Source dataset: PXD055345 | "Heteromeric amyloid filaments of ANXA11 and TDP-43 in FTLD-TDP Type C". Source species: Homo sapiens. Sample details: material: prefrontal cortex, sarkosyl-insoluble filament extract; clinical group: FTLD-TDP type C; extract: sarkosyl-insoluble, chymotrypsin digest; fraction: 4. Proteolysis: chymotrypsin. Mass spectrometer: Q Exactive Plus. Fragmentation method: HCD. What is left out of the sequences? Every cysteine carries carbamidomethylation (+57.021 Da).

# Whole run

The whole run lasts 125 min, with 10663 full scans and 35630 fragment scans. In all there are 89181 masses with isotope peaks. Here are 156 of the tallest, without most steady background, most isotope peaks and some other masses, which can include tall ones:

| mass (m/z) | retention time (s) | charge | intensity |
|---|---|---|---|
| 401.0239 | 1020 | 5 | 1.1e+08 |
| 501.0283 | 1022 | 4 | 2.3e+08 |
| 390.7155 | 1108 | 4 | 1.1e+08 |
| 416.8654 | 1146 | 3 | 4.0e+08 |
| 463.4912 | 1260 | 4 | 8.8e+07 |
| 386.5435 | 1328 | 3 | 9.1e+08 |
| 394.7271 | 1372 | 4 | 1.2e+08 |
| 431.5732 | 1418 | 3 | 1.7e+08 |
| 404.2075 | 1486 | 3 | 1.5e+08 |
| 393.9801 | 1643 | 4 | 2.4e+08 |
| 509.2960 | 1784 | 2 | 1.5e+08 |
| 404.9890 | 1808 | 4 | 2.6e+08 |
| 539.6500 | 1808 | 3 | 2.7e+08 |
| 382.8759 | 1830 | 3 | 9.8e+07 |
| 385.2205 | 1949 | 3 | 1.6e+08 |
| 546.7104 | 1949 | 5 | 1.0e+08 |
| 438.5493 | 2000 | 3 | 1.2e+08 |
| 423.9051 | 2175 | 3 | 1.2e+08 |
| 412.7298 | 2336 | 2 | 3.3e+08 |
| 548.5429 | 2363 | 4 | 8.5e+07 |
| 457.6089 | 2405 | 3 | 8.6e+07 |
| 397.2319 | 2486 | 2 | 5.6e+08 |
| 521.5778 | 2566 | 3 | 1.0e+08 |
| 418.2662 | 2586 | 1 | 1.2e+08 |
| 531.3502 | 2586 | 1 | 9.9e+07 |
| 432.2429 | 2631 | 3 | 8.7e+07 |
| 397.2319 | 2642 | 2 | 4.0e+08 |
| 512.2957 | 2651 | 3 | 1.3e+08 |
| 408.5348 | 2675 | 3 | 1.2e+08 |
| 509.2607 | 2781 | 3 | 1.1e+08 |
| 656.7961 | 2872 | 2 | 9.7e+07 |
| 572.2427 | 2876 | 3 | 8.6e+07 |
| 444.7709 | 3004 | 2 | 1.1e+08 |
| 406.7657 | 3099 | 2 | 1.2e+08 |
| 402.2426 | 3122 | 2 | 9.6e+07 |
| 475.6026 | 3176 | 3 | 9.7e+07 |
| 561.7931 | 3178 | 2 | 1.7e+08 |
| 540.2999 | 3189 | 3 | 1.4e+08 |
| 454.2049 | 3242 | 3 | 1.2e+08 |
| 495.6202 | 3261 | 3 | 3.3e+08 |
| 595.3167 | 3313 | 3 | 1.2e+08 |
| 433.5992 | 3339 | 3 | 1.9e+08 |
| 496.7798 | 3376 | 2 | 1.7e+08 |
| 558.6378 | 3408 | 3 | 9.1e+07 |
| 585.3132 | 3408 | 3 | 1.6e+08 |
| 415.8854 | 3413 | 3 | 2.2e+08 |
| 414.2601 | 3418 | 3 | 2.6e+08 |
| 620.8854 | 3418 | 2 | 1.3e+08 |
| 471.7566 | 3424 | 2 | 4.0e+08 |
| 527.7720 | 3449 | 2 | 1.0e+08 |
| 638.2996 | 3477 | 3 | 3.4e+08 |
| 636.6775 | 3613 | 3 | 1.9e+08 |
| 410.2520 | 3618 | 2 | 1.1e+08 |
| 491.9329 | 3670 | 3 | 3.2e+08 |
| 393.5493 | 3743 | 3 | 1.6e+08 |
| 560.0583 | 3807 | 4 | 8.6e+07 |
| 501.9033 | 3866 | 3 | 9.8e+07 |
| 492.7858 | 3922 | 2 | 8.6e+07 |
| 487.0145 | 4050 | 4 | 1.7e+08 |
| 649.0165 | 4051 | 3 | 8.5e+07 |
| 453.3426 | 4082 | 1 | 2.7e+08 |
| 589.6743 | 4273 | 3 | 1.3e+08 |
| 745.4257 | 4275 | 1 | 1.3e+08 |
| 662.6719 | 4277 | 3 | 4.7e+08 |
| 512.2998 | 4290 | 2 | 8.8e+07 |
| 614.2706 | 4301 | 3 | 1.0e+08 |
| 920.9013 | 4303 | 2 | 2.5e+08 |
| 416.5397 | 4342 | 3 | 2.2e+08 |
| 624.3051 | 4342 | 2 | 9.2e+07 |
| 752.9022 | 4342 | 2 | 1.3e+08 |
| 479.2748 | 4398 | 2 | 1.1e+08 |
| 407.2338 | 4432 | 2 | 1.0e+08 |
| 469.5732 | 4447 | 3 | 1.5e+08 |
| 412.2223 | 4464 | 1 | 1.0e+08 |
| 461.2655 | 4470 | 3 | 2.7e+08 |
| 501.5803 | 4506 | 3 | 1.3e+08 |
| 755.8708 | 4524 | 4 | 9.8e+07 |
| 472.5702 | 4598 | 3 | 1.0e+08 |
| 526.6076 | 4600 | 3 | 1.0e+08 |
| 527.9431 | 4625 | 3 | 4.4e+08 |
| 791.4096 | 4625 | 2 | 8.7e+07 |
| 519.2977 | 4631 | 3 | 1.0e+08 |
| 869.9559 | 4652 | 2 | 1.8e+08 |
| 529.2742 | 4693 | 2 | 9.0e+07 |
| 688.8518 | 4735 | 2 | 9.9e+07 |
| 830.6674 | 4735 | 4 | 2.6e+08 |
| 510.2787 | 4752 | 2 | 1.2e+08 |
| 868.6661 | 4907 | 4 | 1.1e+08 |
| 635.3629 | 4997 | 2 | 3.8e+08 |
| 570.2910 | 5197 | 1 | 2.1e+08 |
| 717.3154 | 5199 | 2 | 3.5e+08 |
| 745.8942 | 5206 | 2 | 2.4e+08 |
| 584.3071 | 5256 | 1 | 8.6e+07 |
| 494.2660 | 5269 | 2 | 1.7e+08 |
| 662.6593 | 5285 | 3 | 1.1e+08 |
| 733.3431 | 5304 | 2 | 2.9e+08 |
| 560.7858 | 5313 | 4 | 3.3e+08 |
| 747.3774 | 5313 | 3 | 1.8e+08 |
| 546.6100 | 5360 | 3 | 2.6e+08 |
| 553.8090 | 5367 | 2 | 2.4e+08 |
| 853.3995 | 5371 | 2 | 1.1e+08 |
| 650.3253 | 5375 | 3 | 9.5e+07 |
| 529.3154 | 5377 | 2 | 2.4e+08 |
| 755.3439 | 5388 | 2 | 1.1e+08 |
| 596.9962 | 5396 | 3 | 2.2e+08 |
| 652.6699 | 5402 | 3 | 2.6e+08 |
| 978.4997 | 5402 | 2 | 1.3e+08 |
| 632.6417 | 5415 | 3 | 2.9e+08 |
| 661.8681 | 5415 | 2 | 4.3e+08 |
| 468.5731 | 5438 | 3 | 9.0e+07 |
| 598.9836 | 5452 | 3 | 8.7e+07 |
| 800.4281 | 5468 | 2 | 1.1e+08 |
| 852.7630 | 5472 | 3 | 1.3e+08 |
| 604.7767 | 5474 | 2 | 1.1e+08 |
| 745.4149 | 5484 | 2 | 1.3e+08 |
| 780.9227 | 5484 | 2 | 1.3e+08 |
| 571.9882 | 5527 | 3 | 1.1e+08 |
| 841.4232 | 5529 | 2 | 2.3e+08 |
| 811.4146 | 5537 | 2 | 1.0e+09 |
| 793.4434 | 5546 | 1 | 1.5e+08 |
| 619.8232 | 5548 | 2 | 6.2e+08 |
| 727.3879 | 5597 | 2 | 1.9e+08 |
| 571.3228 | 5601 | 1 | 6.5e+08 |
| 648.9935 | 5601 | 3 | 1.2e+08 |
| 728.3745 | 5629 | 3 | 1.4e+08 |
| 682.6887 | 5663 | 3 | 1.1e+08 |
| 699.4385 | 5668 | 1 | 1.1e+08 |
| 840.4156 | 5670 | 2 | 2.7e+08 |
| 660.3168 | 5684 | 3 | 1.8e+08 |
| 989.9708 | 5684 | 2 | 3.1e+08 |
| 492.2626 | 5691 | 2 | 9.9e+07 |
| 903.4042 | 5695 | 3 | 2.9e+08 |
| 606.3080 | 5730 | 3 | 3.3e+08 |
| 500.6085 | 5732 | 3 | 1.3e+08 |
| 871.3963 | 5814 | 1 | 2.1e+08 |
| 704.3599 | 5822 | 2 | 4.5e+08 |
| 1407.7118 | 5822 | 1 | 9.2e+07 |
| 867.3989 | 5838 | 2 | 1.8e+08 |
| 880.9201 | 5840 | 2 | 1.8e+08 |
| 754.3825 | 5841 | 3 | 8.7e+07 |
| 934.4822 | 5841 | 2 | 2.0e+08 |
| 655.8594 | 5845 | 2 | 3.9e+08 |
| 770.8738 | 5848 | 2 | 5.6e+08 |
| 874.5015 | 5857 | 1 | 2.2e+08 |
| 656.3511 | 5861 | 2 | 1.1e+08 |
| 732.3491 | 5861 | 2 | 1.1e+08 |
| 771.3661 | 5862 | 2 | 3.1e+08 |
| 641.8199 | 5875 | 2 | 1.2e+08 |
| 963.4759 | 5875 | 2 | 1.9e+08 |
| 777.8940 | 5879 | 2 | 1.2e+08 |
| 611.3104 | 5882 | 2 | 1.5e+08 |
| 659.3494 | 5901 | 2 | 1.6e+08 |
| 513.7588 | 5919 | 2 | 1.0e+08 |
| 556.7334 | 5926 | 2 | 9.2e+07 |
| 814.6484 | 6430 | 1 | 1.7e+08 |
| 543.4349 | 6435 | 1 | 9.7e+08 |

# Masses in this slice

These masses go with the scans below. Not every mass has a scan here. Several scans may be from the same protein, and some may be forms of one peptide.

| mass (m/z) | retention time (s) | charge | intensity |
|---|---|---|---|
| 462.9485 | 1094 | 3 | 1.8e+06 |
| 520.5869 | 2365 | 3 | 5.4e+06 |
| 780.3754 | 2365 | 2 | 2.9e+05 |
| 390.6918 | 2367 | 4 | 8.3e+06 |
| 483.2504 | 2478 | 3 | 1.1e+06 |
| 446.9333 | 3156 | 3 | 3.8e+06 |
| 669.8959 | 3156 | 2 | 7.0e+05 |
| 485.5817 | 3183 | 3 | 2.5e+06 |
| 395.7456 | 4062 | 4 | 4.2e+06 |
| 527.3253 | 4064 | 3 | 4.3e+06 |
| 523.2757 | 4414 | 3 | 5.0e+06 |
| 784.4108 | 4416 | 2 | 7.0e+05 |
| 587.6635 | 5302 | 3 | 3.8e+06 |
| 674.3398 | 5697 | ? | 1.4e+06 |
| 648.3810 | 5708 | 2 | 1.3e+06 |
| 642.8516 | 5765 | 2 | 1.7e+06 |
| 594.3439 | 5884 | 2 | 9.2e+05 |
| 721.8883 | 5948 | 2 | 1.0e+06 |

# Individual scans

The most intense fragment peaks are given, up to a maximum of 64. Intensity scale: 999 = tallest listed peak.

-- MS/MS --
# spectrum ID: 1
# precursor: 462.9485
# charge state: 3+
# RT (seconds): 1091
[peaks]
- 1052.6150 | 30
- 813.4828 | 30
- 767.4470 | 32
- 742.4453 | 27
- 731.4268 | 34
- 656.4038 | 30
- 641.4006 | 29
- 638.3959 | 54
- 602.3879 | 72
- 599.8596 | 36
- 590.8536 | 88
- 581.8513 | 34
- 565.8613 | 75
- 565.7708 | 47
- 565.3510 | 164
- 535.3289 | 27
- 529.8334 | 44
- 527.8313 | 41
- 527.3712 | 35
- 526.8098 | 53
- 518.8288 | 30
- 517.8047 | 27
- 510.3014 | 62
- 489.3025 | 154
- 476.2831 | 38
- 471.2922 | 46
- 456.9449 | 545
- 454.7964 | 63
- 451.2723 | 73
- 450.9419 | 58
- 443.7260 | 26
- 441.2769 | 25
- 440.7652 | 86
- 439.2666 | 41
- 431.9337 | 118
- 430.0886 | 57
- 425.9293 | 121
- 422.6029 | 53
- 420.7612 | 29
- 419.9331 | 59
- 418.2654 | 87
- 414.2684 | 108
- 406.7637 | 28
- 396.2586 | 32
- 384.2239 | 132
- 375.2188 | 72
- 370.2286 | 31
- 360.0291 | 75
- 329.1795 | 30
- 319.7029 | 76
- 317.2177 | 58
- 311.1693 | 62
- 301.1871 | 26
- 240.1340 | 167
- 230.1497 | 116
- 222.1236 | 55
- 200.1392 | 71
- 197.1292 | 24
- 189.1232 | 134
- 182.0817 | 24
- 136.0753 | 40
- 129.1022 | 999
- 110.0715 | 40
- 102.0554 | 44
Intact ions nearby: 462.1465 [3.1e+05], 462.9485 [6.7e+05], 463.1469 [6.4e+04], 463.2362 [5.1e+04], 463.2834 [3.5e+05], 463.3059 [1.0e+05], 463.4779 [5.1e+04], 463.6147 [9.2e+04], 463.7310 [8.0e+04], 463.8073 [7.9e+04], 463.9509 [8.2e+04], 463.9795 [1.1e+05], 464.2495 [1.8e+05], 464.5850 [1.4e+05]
ID: EKAKAKELATKLG (99%)
From: Large ribosomal subunit protein eL8 (RPL7A, P62424)
Fragment annotation:
  102.0554 a1
  189.1232 y2
  200.1392 int(KA)
  230.1497 a2
  240.1340 b2-H2O
  301.1871 a3
  311.1693 b3-H2O
  317.2177 y3
  319.7029 b6-H2O^2+
  329.1795 b3
  384.2239 b7-H2O^2+
  414.2684 int(LATK)
  418.2654 y4
  419.9331 y12^3+
  439.2666 b4-H2O
  440.7652 b8-H2O^2+
  456.9449 prec-H2O^3+
  471.2922 y5-H2O
  476.2831 b9-H2O^2+
  489.3025 y5
  510.3014 b5-H2O
  526.8098 b10-H2O^2+
  529.8334 y10^2+
  565.3510 y11^2+
  590.8536 b11-H2O^2+
  599.8596 b11^2+
  602.3879 y6
  638.3959 b6-H2O
  656.4038 b6
  731.4268 y7
  767.4470 b7-H2O
  1052.6150 b10-H2O

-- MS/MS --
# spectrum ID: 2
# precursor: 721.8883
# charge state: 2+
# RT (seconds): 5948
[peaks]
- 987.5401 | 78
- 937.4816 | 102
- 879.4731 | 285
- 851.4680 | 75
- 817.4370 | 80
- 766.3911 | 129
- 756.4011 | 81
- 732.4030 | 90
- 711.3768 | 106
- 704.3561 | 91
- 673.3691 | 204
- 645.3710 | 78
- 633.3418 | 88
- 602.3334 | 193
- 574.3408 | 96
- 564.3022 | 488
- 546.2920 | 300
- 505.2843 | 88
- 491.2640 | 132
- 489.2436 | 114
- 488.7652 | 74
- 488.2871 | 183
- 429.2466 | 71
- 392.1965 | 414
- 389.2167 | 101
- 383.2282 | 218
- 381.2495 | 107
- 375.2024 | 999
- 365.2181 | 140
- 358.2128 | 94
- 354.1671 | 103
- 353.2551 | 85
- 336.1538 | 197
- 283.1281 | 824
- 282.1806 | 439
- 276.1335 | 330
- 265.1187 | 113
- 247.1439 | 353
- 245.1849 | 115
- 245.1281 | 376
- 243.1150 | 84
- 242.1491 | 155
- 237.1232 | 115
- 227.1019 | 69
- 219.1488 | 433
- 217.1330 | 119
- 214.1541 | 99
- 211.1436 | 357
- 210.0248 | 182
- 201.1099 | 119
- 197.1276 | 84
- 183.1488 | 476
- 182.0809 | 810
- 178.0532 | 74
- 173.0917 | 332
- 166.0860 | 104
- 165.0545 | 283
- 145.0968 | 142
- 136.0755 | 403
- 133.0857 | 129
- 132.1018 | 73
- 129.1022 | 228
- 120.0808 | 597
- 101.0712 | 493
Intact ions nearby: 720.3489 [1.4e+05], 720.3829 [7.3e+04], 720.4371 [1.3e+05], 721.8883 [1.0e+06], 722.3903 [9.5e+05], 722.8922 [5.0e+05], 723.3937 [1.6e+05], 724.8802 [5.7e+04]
ID: VFQLPFFPIATY (99%)
From: Sigma intracellular receptor 2 (TMEM97, Q5BJF2)
Fragment annotation:
  101.0712 imm(Q)
  120.0808 imm(F)
  136.0755 imm(Y)
  145.0968 int(AT-CO)
  173.0917 int(AT)
  182.0809 y1
  183.1488 int(LP-CO)
  211.1436 int(LP)
  214.1541 int(QL-CO)
  217.1330 int(PF-CO)
  219.1488 a2
  242.1491 int(QL)
  245.1281 int(PF)
  247.1439 b2
  265.1187 y2-H2O
  276.1335 int(FQ)
  282.1806 int(PIA)
  283.1281 y2
  336.1538 y3-H2O
  354.1671 y3
  358.2128 int(LPF)
  375.2024 b3
  383.2282 int(PIAT)
  389.2167 int(FQL)
  392.1965 int(PFF)
  429.2466 int(FPIA)
  488.2871 b4
  505.2843 int(LPFF)
  546.2920 y5-H2O
  564.3022 y5
  602.3334 int(PFFPI)
  673.3691 int(PFFPIA)
  711.3768 y6
  732.4030 b6
  879.4731 b7
  937.4816 y8-H2O

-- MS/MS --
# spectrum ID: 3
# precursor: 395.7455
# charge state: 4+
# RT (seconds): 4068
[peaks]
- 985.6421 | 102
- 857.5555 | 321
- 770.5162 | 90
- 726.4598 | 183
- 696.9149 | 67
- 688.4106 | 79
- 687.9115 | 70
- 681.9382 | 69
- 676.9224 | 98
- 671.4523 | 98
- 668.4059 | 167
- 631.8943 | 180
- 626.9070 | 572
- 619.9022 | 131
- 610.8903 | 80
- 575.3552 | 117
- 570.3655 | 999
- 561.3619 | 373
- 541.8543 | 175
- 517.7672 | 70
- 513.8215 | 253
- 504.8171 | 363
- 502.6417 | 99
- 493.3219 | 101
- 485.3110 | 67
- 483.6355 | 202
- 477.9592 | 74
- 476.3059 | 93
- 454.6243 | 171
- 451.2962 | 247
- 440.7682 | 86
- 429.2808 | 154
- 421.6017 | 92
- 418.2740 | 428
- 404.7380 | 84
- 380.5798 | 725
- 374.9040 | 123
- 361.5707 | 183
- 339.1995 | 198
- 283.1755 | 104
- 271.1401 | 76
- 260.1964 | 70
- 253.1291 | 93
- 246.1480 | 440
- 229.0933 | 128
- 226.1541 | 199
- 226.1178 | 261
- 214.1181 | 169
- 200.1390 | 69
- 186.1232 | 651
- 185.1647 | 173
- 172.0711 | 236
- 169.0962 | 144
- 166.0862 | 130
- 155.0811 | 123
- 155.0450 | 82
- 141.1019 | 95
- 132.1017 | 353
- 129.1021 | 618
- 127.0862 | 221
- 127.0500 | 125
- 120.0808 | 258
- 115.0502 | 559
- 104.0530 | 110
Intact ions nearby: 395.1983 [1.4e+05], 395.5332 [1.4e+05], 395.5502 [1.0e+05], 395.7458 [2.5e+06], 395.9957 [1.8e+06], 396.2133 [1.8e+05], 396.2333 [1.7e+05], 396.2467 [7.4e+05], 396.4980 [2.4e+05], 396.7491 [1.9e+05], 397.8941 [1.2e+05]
ID: GGNVLGPKSVARIAKL (99%)
From: Large ribosomal subunit protein eL8 (RPL7A, P62424)
Fragment annotation:
  115.0502 b2
  127.0862 int(GP-CO)
  132.1017 y1
  155.0811 int(GP)
  172.0711 int(GN)
  186.1232 int(NV-CO)
  200.1390 int(AK)
  214.1181 int(NV)
  226.1541 int(PK)
  229.0933 b3
  260.1964 y2
  271.1401 int(GNV)
  283.1755 int(GPK)
  361.5707 y10^3+
  380.5798 y11^3+
  418.2740 y12^3+
  429.2808 y8^2+
  451.2962 y13^3+
  541.8543 y10^2+
  561.3619 y11-H2O^2+
  570.3655 y11^2+
  626.9070 y12^2+
  671.4523 y6
  770.5162 y7
  857.5555 y8
  985.6421 y9

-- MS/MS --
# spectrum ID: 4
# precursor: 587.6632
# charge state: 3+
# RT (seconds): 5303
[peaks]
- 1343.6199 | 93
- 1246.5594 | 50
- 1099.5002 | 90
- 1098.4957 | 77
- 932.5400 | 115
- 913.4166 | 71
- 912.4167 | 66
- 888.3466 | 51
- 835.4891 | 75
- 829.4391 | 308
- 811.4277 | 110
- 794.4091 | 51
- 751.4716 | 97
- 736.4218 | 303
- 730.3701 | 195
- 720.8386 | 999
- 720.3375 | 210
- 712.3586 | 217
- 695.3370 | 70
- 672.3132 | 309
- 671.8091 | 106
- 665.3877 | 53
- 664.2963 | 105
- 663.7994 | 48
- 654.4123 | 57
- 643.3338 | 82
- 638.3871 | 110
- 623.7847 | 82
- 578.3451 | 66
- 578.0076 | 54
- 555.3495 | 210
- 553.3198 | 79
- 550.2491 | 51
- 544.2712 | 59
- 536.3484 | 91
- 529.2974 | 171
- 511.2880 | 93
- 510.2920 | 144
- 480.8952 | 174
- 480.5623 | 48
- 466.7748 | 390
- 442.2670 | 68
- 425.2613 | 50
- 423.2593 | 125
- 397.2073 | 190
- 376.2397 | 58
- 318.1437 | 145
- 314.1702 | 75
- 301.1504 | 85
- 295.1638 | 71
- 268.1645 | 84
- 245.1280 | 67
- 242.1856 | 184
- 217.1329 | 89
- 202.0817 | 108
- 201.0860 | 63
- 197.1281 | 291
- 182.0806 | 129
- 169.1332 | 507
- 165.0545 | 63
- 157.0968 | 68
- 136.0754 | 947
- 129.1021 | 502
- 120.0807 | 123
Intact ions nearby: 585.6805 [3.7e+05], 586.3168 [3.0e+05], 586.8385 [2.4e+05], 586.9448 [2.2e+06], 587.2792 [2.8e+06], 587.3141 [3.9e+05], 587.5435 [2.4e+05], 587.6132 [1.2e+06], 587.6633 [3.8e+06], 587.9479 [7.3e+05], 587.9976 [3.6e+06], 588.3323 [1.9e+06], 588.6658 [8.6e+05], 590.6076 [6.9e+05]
ID: IQSGSKEVPGELIKYL (90%)
From: Dedicator of cytokinesis protein 11 (DOCK11, Q5JSL3)
Fragment annotation:
  136.0754 imm(Y)
  295.1638 y2
  397.2073 int(PGEL)
  423.2593 y3
  466.7748 y8^2+
  510.2920 int(PGELI)
  638.3871 int(PGELIK)
  712.3586 b7-H2O
  730.3701 b7
  811.4277 b8-H2O
  829.4391 b8
  835.4891 y7
  932.5400 y8
Probable co-eluting peptide: SNVKDVSVPVAEIKIY [z=3] - y1 182.0806, b2 202.0817, b3 301.1504, b5 544.2712, y5 665.3877, y6 736.4218

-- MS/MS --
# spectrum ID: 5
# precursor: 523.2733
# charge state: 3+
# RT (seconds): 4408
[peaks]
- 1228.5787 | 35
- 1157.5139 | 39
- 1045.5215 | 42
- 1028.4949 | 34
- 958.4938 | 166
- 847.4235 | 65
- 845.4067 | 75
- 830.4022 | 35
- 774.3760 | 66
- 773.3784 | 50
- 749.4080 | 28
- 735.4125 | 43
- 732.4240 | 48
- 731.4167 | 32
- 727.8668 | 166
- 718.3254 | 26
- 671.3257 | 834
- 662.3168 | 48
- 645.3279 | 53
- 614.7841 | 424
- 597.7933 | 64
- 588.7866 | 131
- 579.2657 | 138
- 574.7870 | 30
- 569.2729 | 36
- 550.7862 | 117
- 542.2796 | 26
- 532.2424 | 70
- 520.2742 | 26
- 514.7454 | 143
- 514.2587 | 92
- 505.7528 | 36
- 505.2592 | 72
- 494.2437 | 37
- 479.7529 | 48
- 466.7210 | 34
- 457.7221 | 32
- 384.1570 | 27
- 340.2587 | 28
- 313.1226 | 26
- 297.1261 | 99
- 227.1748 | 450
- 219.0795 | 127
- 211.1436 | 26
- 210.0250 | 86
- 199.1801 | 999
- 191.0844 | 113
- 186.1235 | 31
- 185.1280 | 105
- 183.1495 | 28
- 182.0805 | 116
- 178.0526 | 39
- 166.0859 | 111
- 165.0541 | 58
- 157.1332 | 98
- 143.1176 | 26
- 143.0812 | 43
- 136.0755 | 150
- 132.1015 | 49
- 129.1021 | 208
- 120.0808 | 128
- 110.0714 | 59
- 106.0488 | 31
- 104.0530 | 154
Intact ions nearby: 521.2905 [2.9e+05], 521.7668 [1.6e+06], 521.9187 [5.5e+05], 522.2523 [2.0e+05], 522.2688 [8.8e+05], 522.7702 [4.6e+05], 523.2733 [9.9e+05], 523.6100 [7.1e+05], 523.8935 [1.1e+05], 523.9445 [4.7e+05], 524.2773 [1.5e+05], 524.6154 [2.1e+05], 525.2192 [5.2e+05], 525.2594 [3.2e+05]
ID: LLLAESRSEGKSMF (90%)
From: Surfeit locus protein 4 (SURF4, O15260)
Fragment annotation:
  104.0530 imm(M)
  120.0808 imm(F)
  157.1332 int(LA-CO)
  166.0859 y1
  185.1280 int(LA)
  186.1235 int(GK)
  191.0844 int(SM-CO)
  199.1801 a2
  219.0795 int(SM)
  227.1748 b2
  297.1261 y2
  340.2587 b3
  384.1570 y3
  494.2437 y4-H2O
  514.7454 y9^2+
  520.2742 b10-NH3^2+
  569.2729 y5
  579.2657 y10^2+
  614.7841 y11^2+
  662.3168 y12-H2O^2+
  671.3257 y12^2+
  727.8668 y13^2+
  1157.5139 y10

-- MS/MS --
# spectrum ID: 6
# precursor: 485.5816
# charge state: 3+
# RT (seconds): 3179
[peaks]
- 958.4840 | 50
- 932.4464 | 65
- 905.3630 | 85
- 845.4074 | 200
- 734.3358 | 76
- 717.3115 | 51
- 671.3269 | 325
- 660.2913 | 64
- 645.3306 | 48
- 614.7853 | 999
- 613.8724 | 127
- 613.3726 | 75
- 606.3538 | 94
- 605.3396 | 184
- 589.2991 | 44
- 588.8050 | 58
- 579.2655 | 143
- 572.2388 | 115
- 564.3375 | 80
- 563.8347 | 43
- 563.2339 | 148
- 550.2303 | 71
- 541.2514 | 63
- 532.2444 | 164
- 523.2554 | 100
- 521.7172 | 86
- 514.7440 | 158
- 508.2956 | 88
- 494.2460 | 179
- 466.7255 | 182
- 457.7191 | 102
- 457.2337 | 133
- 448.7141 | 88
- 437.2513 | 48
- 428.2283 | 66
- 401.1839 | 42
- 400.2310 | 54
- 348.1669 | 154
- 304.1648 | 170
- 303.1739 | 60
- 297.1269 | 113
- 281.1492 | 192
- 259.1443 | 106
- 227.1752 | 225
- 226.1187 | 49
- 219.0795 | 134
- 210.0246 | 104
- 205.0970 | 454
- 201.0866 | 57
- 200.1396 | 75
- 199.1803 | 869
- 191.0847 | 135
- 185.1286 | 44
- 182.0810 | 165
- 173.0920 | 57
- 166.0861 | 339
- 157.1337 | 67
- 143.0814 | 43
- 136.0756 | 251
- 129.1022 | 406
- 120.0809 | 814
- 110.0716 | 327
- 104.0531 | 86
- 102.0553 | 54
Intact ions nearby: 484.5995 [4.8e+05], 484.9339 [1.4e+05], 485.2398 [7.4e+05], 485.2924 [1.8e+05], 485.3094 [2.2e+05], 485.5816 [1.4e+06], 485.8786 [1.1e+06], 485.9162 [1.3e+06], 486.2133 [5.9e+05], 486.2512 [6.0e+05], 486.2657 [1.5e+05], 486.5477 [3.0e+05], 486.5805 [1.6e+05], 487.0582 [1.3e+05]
Relative to scan 5, the neutral mass is about 113.08 Da lighter. Shared peaks include that scan's b2, y1, y2, y9^2+, y10^2+, y11^2+ and y12^2+.
ID: LLAESRSEGKSMF (99%)
From: Surfeit locus protein 4 (SURF4, O15260)
Fragment annotation:
  102.0553 imm(E)
  104.0531 imm(M)
  120.0809 imm(F)
  157.1337 int(LA-CO)
  166.0861 y1
  173.0920 int(AE-CO)
  185.1286 int(LA)
  191.0847 int(SM-CO)
  199.1803 a2
  201.0866 int(AE)
  219.0795 int(SM)
  227.1752 b2
  297.1269 y2
  494.2460 y4-H2O
  514.7440 y9^2+
  579.2655 y10^2+
  614.7853 y11^2+
  645.3306 b12^2+
  671.3269 y12^2+

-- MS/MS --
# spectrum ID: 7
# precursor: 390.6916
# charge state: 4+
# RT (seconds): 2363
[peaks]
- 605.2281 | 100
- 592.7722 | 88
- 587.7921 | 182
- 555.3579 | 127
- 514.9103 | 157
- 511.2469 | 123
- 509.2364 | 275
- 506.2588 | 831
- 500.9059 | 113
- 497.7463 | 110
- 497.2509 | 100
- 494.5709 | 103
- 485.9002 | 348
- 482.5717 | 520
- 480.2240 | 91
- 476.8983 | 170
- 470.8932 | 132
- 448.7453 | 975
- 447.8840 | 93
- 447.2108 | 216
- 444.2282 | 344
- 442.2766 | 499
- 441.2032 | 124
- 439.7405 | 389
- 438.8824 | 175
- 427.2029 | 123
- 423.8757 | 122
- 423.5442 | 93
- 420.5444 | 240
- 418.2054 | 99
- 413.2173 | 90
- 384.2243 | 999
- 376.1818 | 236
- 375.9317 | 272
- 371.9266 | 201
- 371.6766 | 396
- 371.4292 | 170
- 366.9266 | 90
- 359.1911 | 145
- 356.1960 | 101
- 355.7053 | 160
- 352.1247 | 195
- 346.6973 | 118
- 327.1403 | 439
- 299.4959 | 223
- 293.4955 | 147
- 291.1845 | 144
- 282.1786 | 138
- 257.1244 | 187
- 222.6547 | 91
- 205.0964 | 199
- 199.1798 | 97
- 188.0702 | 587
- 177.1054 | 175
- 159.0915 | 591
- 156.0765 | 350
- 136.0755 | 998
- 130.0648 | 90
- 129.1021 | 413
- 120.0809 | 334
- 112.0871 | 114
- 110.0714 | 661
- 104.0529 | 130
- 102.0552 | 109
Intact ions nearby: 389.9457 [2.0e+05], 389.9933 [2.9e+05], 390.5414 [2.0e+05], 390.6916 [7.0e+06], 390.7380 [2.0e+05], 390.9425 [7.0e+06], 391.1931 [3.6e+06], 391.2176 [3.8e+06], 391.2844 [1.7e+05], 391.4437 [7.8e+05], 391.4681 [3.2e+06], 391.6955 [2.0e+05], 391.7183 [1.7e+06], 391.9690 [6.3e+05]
ID: NDRYDEIRRHW (99%)
From: Large ribosomal subunit protein eL8 (RPL7A, P62424)
Fragment annotation:
  102.0552 imm(E)
  110.0714 imm(H)
  112.0871 imm(R-NH3)
  136.0755 imm(Y)
  159.0915 imm(W)
  205.0964 y1
  299.4959 y6^3+
  384.2243 y5^2+
  439.7405 y6-H2O^2+
  444.2282 y9^3+
  448.7453 y6^2+
  482.5717 y10^3+
  497.2509 y7-H2O^2+
  497.7463 y7-NH3^2+
  506.2588 y7^2+
  587.7921 y8^2+

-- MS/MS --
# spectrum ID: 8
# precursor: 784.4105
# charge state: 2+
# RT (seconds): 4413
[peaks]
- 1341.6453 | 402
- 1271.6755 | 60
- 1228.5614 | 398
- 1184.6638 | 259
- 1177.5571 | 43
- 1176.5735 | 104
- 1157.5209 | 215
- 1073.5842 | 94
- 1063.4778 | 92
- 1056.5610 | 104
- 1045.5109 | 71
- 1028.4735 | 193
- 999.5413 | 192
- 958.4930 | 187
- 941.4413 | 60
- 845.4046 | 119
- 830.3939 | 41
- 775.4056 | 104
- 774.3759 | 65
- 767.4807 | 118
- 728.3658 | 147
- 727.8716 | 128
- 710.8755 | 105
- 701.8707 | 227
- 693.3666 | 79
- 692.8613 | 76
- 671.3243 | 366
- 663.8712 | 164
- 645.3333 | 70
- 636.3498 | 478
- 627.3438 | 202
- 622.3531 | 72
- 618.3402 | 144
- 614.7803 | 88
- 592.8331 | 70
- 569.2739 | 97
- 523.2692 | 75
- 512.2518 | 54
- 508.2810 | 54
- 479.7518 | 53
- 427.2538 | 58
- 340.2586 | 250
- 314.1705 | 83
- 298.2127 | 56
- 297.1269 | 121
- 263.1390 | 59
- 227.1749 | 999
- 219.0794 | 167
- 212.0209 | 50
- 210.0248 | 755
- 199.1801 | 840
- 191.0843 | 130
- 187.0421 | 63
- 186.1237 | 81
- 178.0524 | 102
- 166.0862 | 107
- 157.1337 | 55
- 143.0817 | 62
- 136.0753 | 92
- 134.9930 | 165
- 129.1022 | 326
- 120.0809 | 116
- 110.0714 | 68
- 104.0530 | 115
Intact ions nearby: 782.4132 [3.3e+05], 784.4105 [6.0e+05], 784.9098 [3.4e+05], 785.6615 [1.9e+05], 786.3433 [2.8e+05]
The same neutral mass as scan 5, in a different charge state and at about the same time. Recurring here: scan 5's b3, y1, y2, y5, y10, y11^2+, y12^2+ and y13^2+.
ID: LLLAESRSEGKSMF (99%)
From: Surfeit locus protein 4 (SURF4, O15260)
Fragment annotation:
  104.0530 imm(M)
  120.0809 imm(F)
  166.0862 y1
  186.1237 int(GK)
  191.0843 int(SM-CO)
  199.1801 a2
  219.0794 int(SM)
  227.1749 b2
  297.1269 y2
  298.2127 int(LLA)
  314.1705 int(LAE)
  340.2586 b3
  427.2538 int(LLAE)
  512.2518 y4
  569.2739 y5
  592.8331 b11^2+
  614.7803 y11^2+
  627.3438 b12-H2O^2+
  636.3498 b12^2+
  671.3243 y12^2+
  692.8613 b13-H2O^2+
  693.3666 b13-H2O^2+ iso1
  701.8707 b13^2+
  727.8716 y13^2+
  775.4056 prec-H2O^2+
  941.4413 y8
  999.5413 b9
  1028.4735 y9
  1056.5610 b10
  1157.5209 y10
  1184.6638 b11
  1228.5614 y11
  1341.6453 y12

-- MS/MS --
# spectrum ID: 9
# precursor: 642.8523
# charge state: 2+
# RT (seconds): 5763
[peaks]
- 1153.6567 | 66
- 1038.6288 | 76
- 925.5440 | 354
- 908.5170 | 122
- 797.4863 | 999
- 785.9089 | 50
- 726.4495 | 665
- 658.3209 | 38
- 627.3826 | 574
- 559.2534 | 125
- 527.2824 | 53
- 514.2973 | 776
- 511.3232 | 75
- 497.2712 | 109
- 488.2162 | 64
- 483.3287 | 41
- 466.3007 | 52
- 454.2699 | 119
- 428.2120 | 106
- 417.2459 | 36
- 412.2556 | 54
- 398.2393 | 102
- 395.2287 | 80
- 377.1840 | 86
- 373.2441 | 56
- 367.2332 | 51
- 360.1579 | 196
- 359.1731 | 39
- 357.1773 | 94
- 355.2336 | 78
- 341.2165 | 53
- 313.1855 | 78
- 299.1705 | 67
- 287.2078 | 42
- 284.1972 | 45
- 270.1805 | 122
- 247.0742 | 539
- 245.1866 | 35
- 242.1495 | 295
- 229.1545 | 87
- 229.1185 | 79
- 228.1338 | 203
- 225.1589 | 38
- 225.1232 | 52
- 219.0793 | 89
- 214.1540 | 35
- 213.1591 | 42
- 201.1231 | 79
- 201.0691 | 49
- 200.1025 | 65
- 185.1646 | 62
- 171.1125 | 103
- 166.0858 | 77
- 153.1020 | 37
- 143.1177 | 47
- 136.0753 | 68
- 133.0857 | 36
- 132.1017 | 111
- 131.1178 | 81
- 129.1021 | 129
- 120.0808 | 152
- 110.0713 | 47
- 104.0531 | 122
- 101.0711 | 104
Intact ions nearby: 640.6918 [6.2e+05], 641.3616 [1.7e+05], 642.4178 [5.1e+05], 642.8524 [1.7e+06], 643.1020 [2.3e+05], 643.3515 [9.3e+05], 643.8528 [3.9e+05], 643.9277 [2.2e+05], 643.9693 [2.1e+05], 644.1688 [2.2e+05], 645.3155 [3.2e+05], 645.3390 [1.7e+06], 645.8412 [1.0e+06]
ID: MDLQAVLPREL (99%)
From: Sigma intracellular receptor 2 (TMEM97, Q5BJF2)
Fragment annotation:
  101.0711 imm(Q)
  104.0531 imm(M)
  132.1017 y1
  143.1177 int(AV-CO)
  171.1125 int(AV)
  185.1646 int(VL-CO)
  200.1025 int(QA)
  201.1231 int(DL-CO)
  213.1591 int(VL)
  214.1540 int(LQ-CO)
  219.0793 a2
  229.1185 int(DL)
  242.1495 int(LQ)
  247.0742 b2
  284.1972 int(AVL)
  299.1705 int(QAV)
  313.1855 int(LQA)
  357.1773 int(DLQ)
  360.1579 b3
  412.2556 int(LQAV)
  417.2459 y3
  428.2120 int(DLQA)
  454.2699 y8-H2O^2+
  488.2162 b4
  497.2712 y4-NH3
  514.2973 y4
  559.2534 b5
  627.3826 y5
  658.3209 b6
  726.4495 y6
  797.4863 y7
  908.5170 y8-NH3
  925.5440 y8
  1038.6288 y9
  1153.6567 y10

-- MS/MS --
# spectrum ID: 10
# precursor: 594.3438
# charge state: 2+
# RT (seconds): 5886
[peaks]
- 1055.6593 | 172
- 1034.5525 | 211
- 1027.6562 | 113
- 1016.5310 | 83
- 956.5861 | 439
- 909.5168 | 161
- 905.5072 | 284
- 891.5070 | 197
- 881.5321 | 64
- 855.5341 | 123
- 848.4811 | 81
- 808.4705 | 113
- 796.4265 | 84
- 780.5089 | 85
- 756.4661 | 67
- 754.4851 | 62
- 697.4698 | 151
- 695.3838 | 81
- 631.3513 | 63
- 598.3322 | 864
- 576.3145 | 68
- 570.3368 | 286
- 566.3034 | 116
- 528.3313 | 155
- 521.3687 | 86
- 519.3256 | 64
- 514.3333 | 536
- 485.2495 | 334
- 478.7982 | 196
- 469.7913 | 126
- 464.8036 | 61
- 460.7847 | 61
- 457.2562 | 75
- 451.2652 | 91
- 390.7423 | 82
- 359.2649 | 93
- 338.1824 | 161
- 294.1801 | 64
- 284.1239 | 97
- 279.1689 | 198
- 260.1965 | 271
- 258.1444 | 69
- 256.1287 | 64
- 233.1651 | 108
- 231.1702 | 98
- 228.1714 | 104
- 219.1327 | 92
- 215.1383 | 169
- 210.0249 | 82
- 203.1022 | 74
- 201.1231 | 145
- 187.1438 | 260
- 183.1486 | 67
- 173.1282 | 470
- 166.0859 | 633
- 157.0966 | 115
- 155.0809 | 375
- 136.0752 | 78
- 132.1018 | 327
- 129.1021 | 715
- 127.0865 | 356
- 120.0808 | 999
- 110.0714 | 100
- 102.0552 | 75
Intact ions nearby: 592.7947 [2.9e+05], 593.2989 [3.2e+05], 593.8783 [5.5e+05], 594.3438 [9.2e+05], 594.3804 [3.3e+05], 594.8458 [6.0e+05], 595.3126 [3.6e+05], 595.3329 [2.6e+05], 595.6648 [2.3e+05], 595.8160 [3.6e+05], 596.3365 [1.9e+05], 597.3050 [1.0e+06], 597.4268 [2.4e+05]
ID: FLSHIPITLF (99%)
From: Sigma intracellular receptor 2 (TMEM97, Q5BJF2)
Fragment annotation:
  110.0714 imm(H)
  120.0808 imm(F)
  166.0859 y1
  233.1651 a2
  279.1689 y2
  338.1824 int(LSH)
  451.2652 int(LSHI)
  457.2562 a4
  485.2495 b4
  570.3368 a5
  598.3322 b5
  695.3838 b6
  808.4705 b7
  891.5070 b8-H2O
  909.5168 b8

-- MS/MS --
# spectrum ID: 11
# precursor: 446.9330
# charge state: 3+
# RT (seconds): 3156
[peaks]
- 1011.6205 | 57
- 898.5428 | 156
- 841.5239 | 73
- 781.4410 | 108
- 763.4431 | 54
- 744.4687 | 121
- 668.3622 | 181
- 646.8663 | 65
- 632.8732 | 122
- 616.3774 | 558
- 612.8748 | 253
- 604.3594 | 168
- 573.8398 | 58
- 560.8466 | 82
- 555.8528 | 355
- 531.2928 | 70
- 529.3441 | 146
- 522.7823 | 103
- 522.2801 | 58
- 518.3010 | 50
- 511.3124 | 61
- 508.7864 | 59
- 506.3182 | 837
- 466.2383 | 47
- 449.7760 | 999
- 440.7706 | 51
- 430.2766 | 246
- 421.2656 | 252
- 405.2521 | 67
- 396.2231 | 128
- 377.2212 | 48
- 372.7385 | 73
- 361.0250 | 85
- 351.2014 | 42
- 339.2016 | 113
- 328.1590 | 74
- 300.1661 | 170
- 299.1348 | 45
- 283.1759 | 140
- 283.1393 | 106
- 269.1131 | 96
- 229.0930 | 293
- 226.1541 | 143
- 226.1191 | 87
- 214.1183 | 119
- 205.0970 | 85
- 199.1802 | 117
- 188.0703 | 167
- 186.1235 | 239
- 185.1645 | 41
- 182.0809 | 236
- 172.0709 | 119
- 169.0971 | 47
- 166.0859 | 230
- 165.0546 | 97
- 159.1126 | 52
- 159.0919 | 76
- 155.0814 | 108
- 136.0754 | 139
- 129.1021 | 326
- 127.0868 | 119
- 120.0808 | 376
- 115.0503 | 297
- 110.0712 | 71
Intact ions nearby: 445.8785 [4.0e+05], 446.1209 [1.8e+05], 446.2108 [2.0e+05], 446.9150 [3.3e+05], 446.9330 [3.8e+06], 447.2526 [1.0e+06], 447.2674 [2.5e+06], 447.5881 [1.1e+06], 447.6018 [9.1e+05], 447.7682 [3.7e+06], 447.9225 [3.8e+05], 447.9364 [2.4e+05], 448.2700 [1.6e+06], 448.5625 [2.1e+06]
Relative to scan 3, the neutral mass is about 241.18 Da lighter. Recurring here: scan 3's b2 and b3. Moved by the same mass, divided by the ion's charge: scan 3's y6 to 430.2766 (y4 here), y7 to 529.3441 (y5 here), y8 to 616.3774 (y6 here), y9 to 744.4687 (y7 here), y10^2+ to 421.2656 (y8^2+ here).
ID: GGNVLGPKSVARIA (99%)
From: Large ribosomal subunit protein eL8 (RPL7A, P62424)
Fragment annotation:
  115.0503 b2
  127.0868 int(GP-CO)
  155.0814 int(GP)
  172.0709 int(GN)
  186.1235 int(NV-CO)
  214.1183 int(NV)
  226.1541 int(PK)
  229.0930 b3
  283.1759 int(GPK)
  300.1661 a4
  328.1590 b4
  372.7385 y7^2+
  421.2656 y8^2+
  430.2766 y4
  440.7706 y9-H2O^2+
  449.7760 y9^2+
  506.3182 y10^2+
  529.3441 y5
  555.8528 y11^2+
  604.3594 y12-NH3^2+
  612.8748 y12^2+
  616.3774 y6
  632.8732 y13-NH3^2+
  744.4687 y7
  841.5239 y8
  898.5428 y9
  1011.6205 y10

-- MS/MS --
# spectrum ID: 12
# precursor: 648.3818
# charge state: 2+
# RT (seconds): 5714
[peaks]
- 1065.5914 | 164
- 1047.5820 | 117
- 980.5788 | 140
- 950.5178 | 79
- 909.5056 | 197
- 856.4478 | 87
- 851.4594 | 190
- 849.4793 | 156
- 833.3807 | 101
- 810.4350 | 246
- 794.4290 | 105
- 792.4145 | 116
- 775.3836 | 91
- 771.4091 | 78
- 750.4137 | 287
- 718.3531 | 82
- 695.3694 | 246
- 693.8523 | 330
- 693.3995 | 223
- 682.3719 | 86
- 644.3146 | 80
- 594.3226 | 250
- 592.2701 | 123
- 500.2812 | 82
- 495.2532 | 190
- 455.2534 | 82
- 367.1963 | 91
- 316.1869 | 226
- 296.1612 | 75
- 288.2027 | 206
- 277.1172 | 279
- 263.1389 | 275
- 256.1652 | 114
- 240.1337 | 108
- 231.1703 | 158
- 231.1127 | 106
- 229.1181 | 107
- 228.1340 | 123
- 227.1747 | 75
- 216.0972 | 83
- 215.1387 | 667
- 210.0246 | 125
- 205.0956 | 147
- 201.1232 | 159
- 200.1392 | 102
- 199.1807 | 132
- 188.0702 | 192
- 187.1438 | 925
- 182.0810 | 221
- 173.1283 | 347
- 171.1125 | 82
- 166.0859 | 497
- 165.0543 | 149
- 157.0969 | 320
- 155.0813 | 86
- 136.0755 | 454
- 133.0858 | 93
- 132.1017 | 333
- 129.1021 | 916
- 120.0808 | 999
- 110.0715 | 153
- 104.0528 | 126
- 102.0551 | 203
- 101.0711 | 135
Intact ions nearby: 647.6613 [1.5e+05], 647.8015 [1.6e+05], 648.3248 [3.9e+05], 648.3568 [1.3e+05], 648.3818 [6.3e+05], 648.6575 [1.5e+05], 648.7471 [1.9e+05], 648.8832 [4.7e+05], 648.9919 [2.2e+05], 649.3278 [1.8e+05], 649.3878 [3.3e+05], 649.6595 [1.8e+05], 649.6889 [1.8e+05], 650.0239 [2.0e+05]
ID: TITPPTAQVVGVL (99%)
From: F-actin-capping protein subunit alpha-1 (CAPZA1, P52907)
Fragment annotation:
  101.0711 imm(Q)
  132.1017 y1
  187.1438 a2
  215.1387 b2
  231.1703 y2
  256.1652 int(VVG)
  296.1612 int(TPP)
  316.1869 b3
  367.1963 int(PPTA)
  495.2532 int(PPTAQ)
  594.3226 int(PPTAQV)
  682.3719 b7
  810.4350 b8
  909.5056 b9
  980.5788 y10
  1047.5820 b11-H2O
  1065.5914 b11

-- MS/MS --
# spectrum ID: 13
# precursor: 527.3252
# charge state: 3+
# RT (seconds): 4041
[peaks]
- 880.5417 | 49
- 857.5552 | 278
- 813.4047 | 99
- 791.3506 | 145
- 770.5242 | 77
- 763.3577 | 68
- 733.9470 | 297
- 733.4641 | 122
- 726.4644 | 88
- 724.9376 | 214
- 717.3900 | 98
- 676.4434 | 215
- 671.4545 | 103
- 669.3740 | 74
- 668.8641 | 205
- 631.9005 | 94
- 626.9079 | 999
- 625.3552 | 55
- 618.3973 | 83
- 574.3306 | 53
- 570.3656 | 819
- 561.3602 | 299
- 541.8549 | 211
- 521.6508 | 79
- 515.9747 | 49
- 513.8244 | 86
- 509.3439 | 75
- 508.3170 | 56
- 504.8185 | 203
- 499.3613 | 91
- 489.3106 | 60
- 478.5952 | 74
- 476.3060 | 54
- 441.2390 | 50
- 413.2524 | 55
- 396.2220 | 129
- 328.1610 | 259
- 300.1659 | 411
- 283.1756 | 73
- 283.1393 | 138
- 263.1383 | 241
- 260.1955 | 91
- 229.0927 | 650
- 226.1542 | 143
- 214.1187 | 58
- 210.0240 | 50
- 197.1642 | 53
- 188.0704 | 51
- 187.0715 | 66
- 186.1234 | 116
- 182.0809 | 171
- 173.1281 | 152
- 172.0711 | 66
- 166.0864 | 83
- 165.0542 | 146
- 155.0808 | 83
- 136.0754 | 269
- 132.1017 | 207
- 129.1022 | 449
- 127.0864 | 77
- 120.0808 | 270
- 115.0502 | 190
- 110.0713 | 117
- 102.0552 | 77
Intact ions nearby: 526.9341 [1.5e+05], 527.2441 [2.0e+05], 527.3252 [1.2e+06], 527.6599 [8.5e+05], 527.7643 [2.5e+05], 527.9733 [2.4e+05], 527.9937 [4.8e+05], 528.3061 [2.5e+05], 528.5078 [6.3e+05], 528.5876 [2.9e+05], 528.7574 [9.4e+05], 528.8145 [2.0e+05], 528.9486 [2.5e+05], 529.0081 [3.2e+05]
Same neutral mass as scan 3, in a different charge state and at about the same time. Shared peaks include that scan's y1, y2, y6, y7, y8, y10^2+, y11^2+ and y12^2+.
ID: GGNVLGPKSVARIAKL (99%)
From: Large ribosomal subunit protein eL8 (RPL7A, P62424)
Fragment annotation:
  115.0502 b2
  127.0864 int(GP-CO)
  132.1017 y1
  155.0808 int(GP)
  172.0711 int(GN)
  186.1234 int(NV-CO)
  214.1187 int(NV)
  226.1542 int(PK)
  229.0927 b3
  260.1955 y2
  283.1756 int(GPK)
  300.1659 a4
  328.1610 b4
  489.3106 y14^3+
  508.3170 y15^3+
  521.6508 prec-NH3^3+
  541.8549 y10^2+
  561.3602 y11-H2O^2+
  570.3656 y11^2+
  618.3973 y12-NH3^2+
  626.9079 y12^2+
  671.4545 y6
  676.4434 y13^2+
  724.9376 b15^2+
  733.4641 y14^2+
  770.5242 y7
  857.5552 y8

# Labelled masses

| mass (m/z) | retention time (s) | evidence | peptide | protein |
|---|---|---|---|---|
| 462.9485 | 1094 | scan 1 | EKAKAKELATKLG | RPL7A |
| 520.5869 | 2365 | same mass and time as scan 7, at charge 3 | NDRYDEIRRHW | RPL7A |
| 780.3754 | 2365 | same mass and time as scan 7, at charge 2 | NDRYDEIRRHW | RPL7A |
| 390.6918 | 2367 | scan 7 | NDRYDEIRRHW | RPL7A |
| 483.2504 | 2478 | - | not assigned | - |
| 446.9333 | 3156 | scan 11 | GGNVLGPKSVARIA | RPL7A |
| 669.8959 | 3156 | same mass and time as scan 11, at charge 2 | GGNVLGPKSVARIA | RPL7A |
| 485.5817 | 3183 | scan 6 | LLAESRSEGKSMF | SURF4 |
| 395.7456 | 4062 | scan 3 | GGNVLGPKSVARIAKL | RPL7A |
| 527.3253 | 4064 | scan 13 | GGNVLGPKSVARIAKL | RPL7A |
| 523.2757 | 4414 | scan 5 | LLLAESRSEGKSMF | SURF4 |
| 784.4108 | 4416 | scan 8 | LLLAESRSEGKSMF | SURF4 |
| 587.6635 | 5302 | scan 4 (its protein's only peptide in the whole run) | IQSGSKEVPGELIKYL | DOCK11 (rests on one peptide) |
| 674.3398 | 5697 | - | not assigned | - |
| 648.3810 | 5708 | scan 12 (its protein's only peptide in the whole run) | TITPPTAQVVGVL | CAPZA1 (rests on one peptide) |
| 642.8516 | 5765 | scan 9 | MDLQAVLPREL | TMEM97 |
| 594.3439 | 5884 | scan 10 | FLSHIPITLF | TMEM97 |
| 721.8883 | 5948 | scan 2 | VFQLPFFPIATY | TMEM97 |

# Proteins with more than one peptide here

- Scans 1, 3, 7, 11 and 13: 4 peptides of Large ribosomal subunit protein eL8 (RPL7A, P62424). These scans cover residues 227-266 of its 266 residues.
- Scans 2, 9 and 10: 3 peptides of Sigma intracellular receptor 2 (TMEM97, Q5BJF2). These scans cover residues 18-38 and 75-86 of its 176 residues.
- Scans 5, 6 and 8: 2 peptides of Surfeit locus protein 4 (SURF4, O15260). These scans cover residues 129-142 of its 269 residues.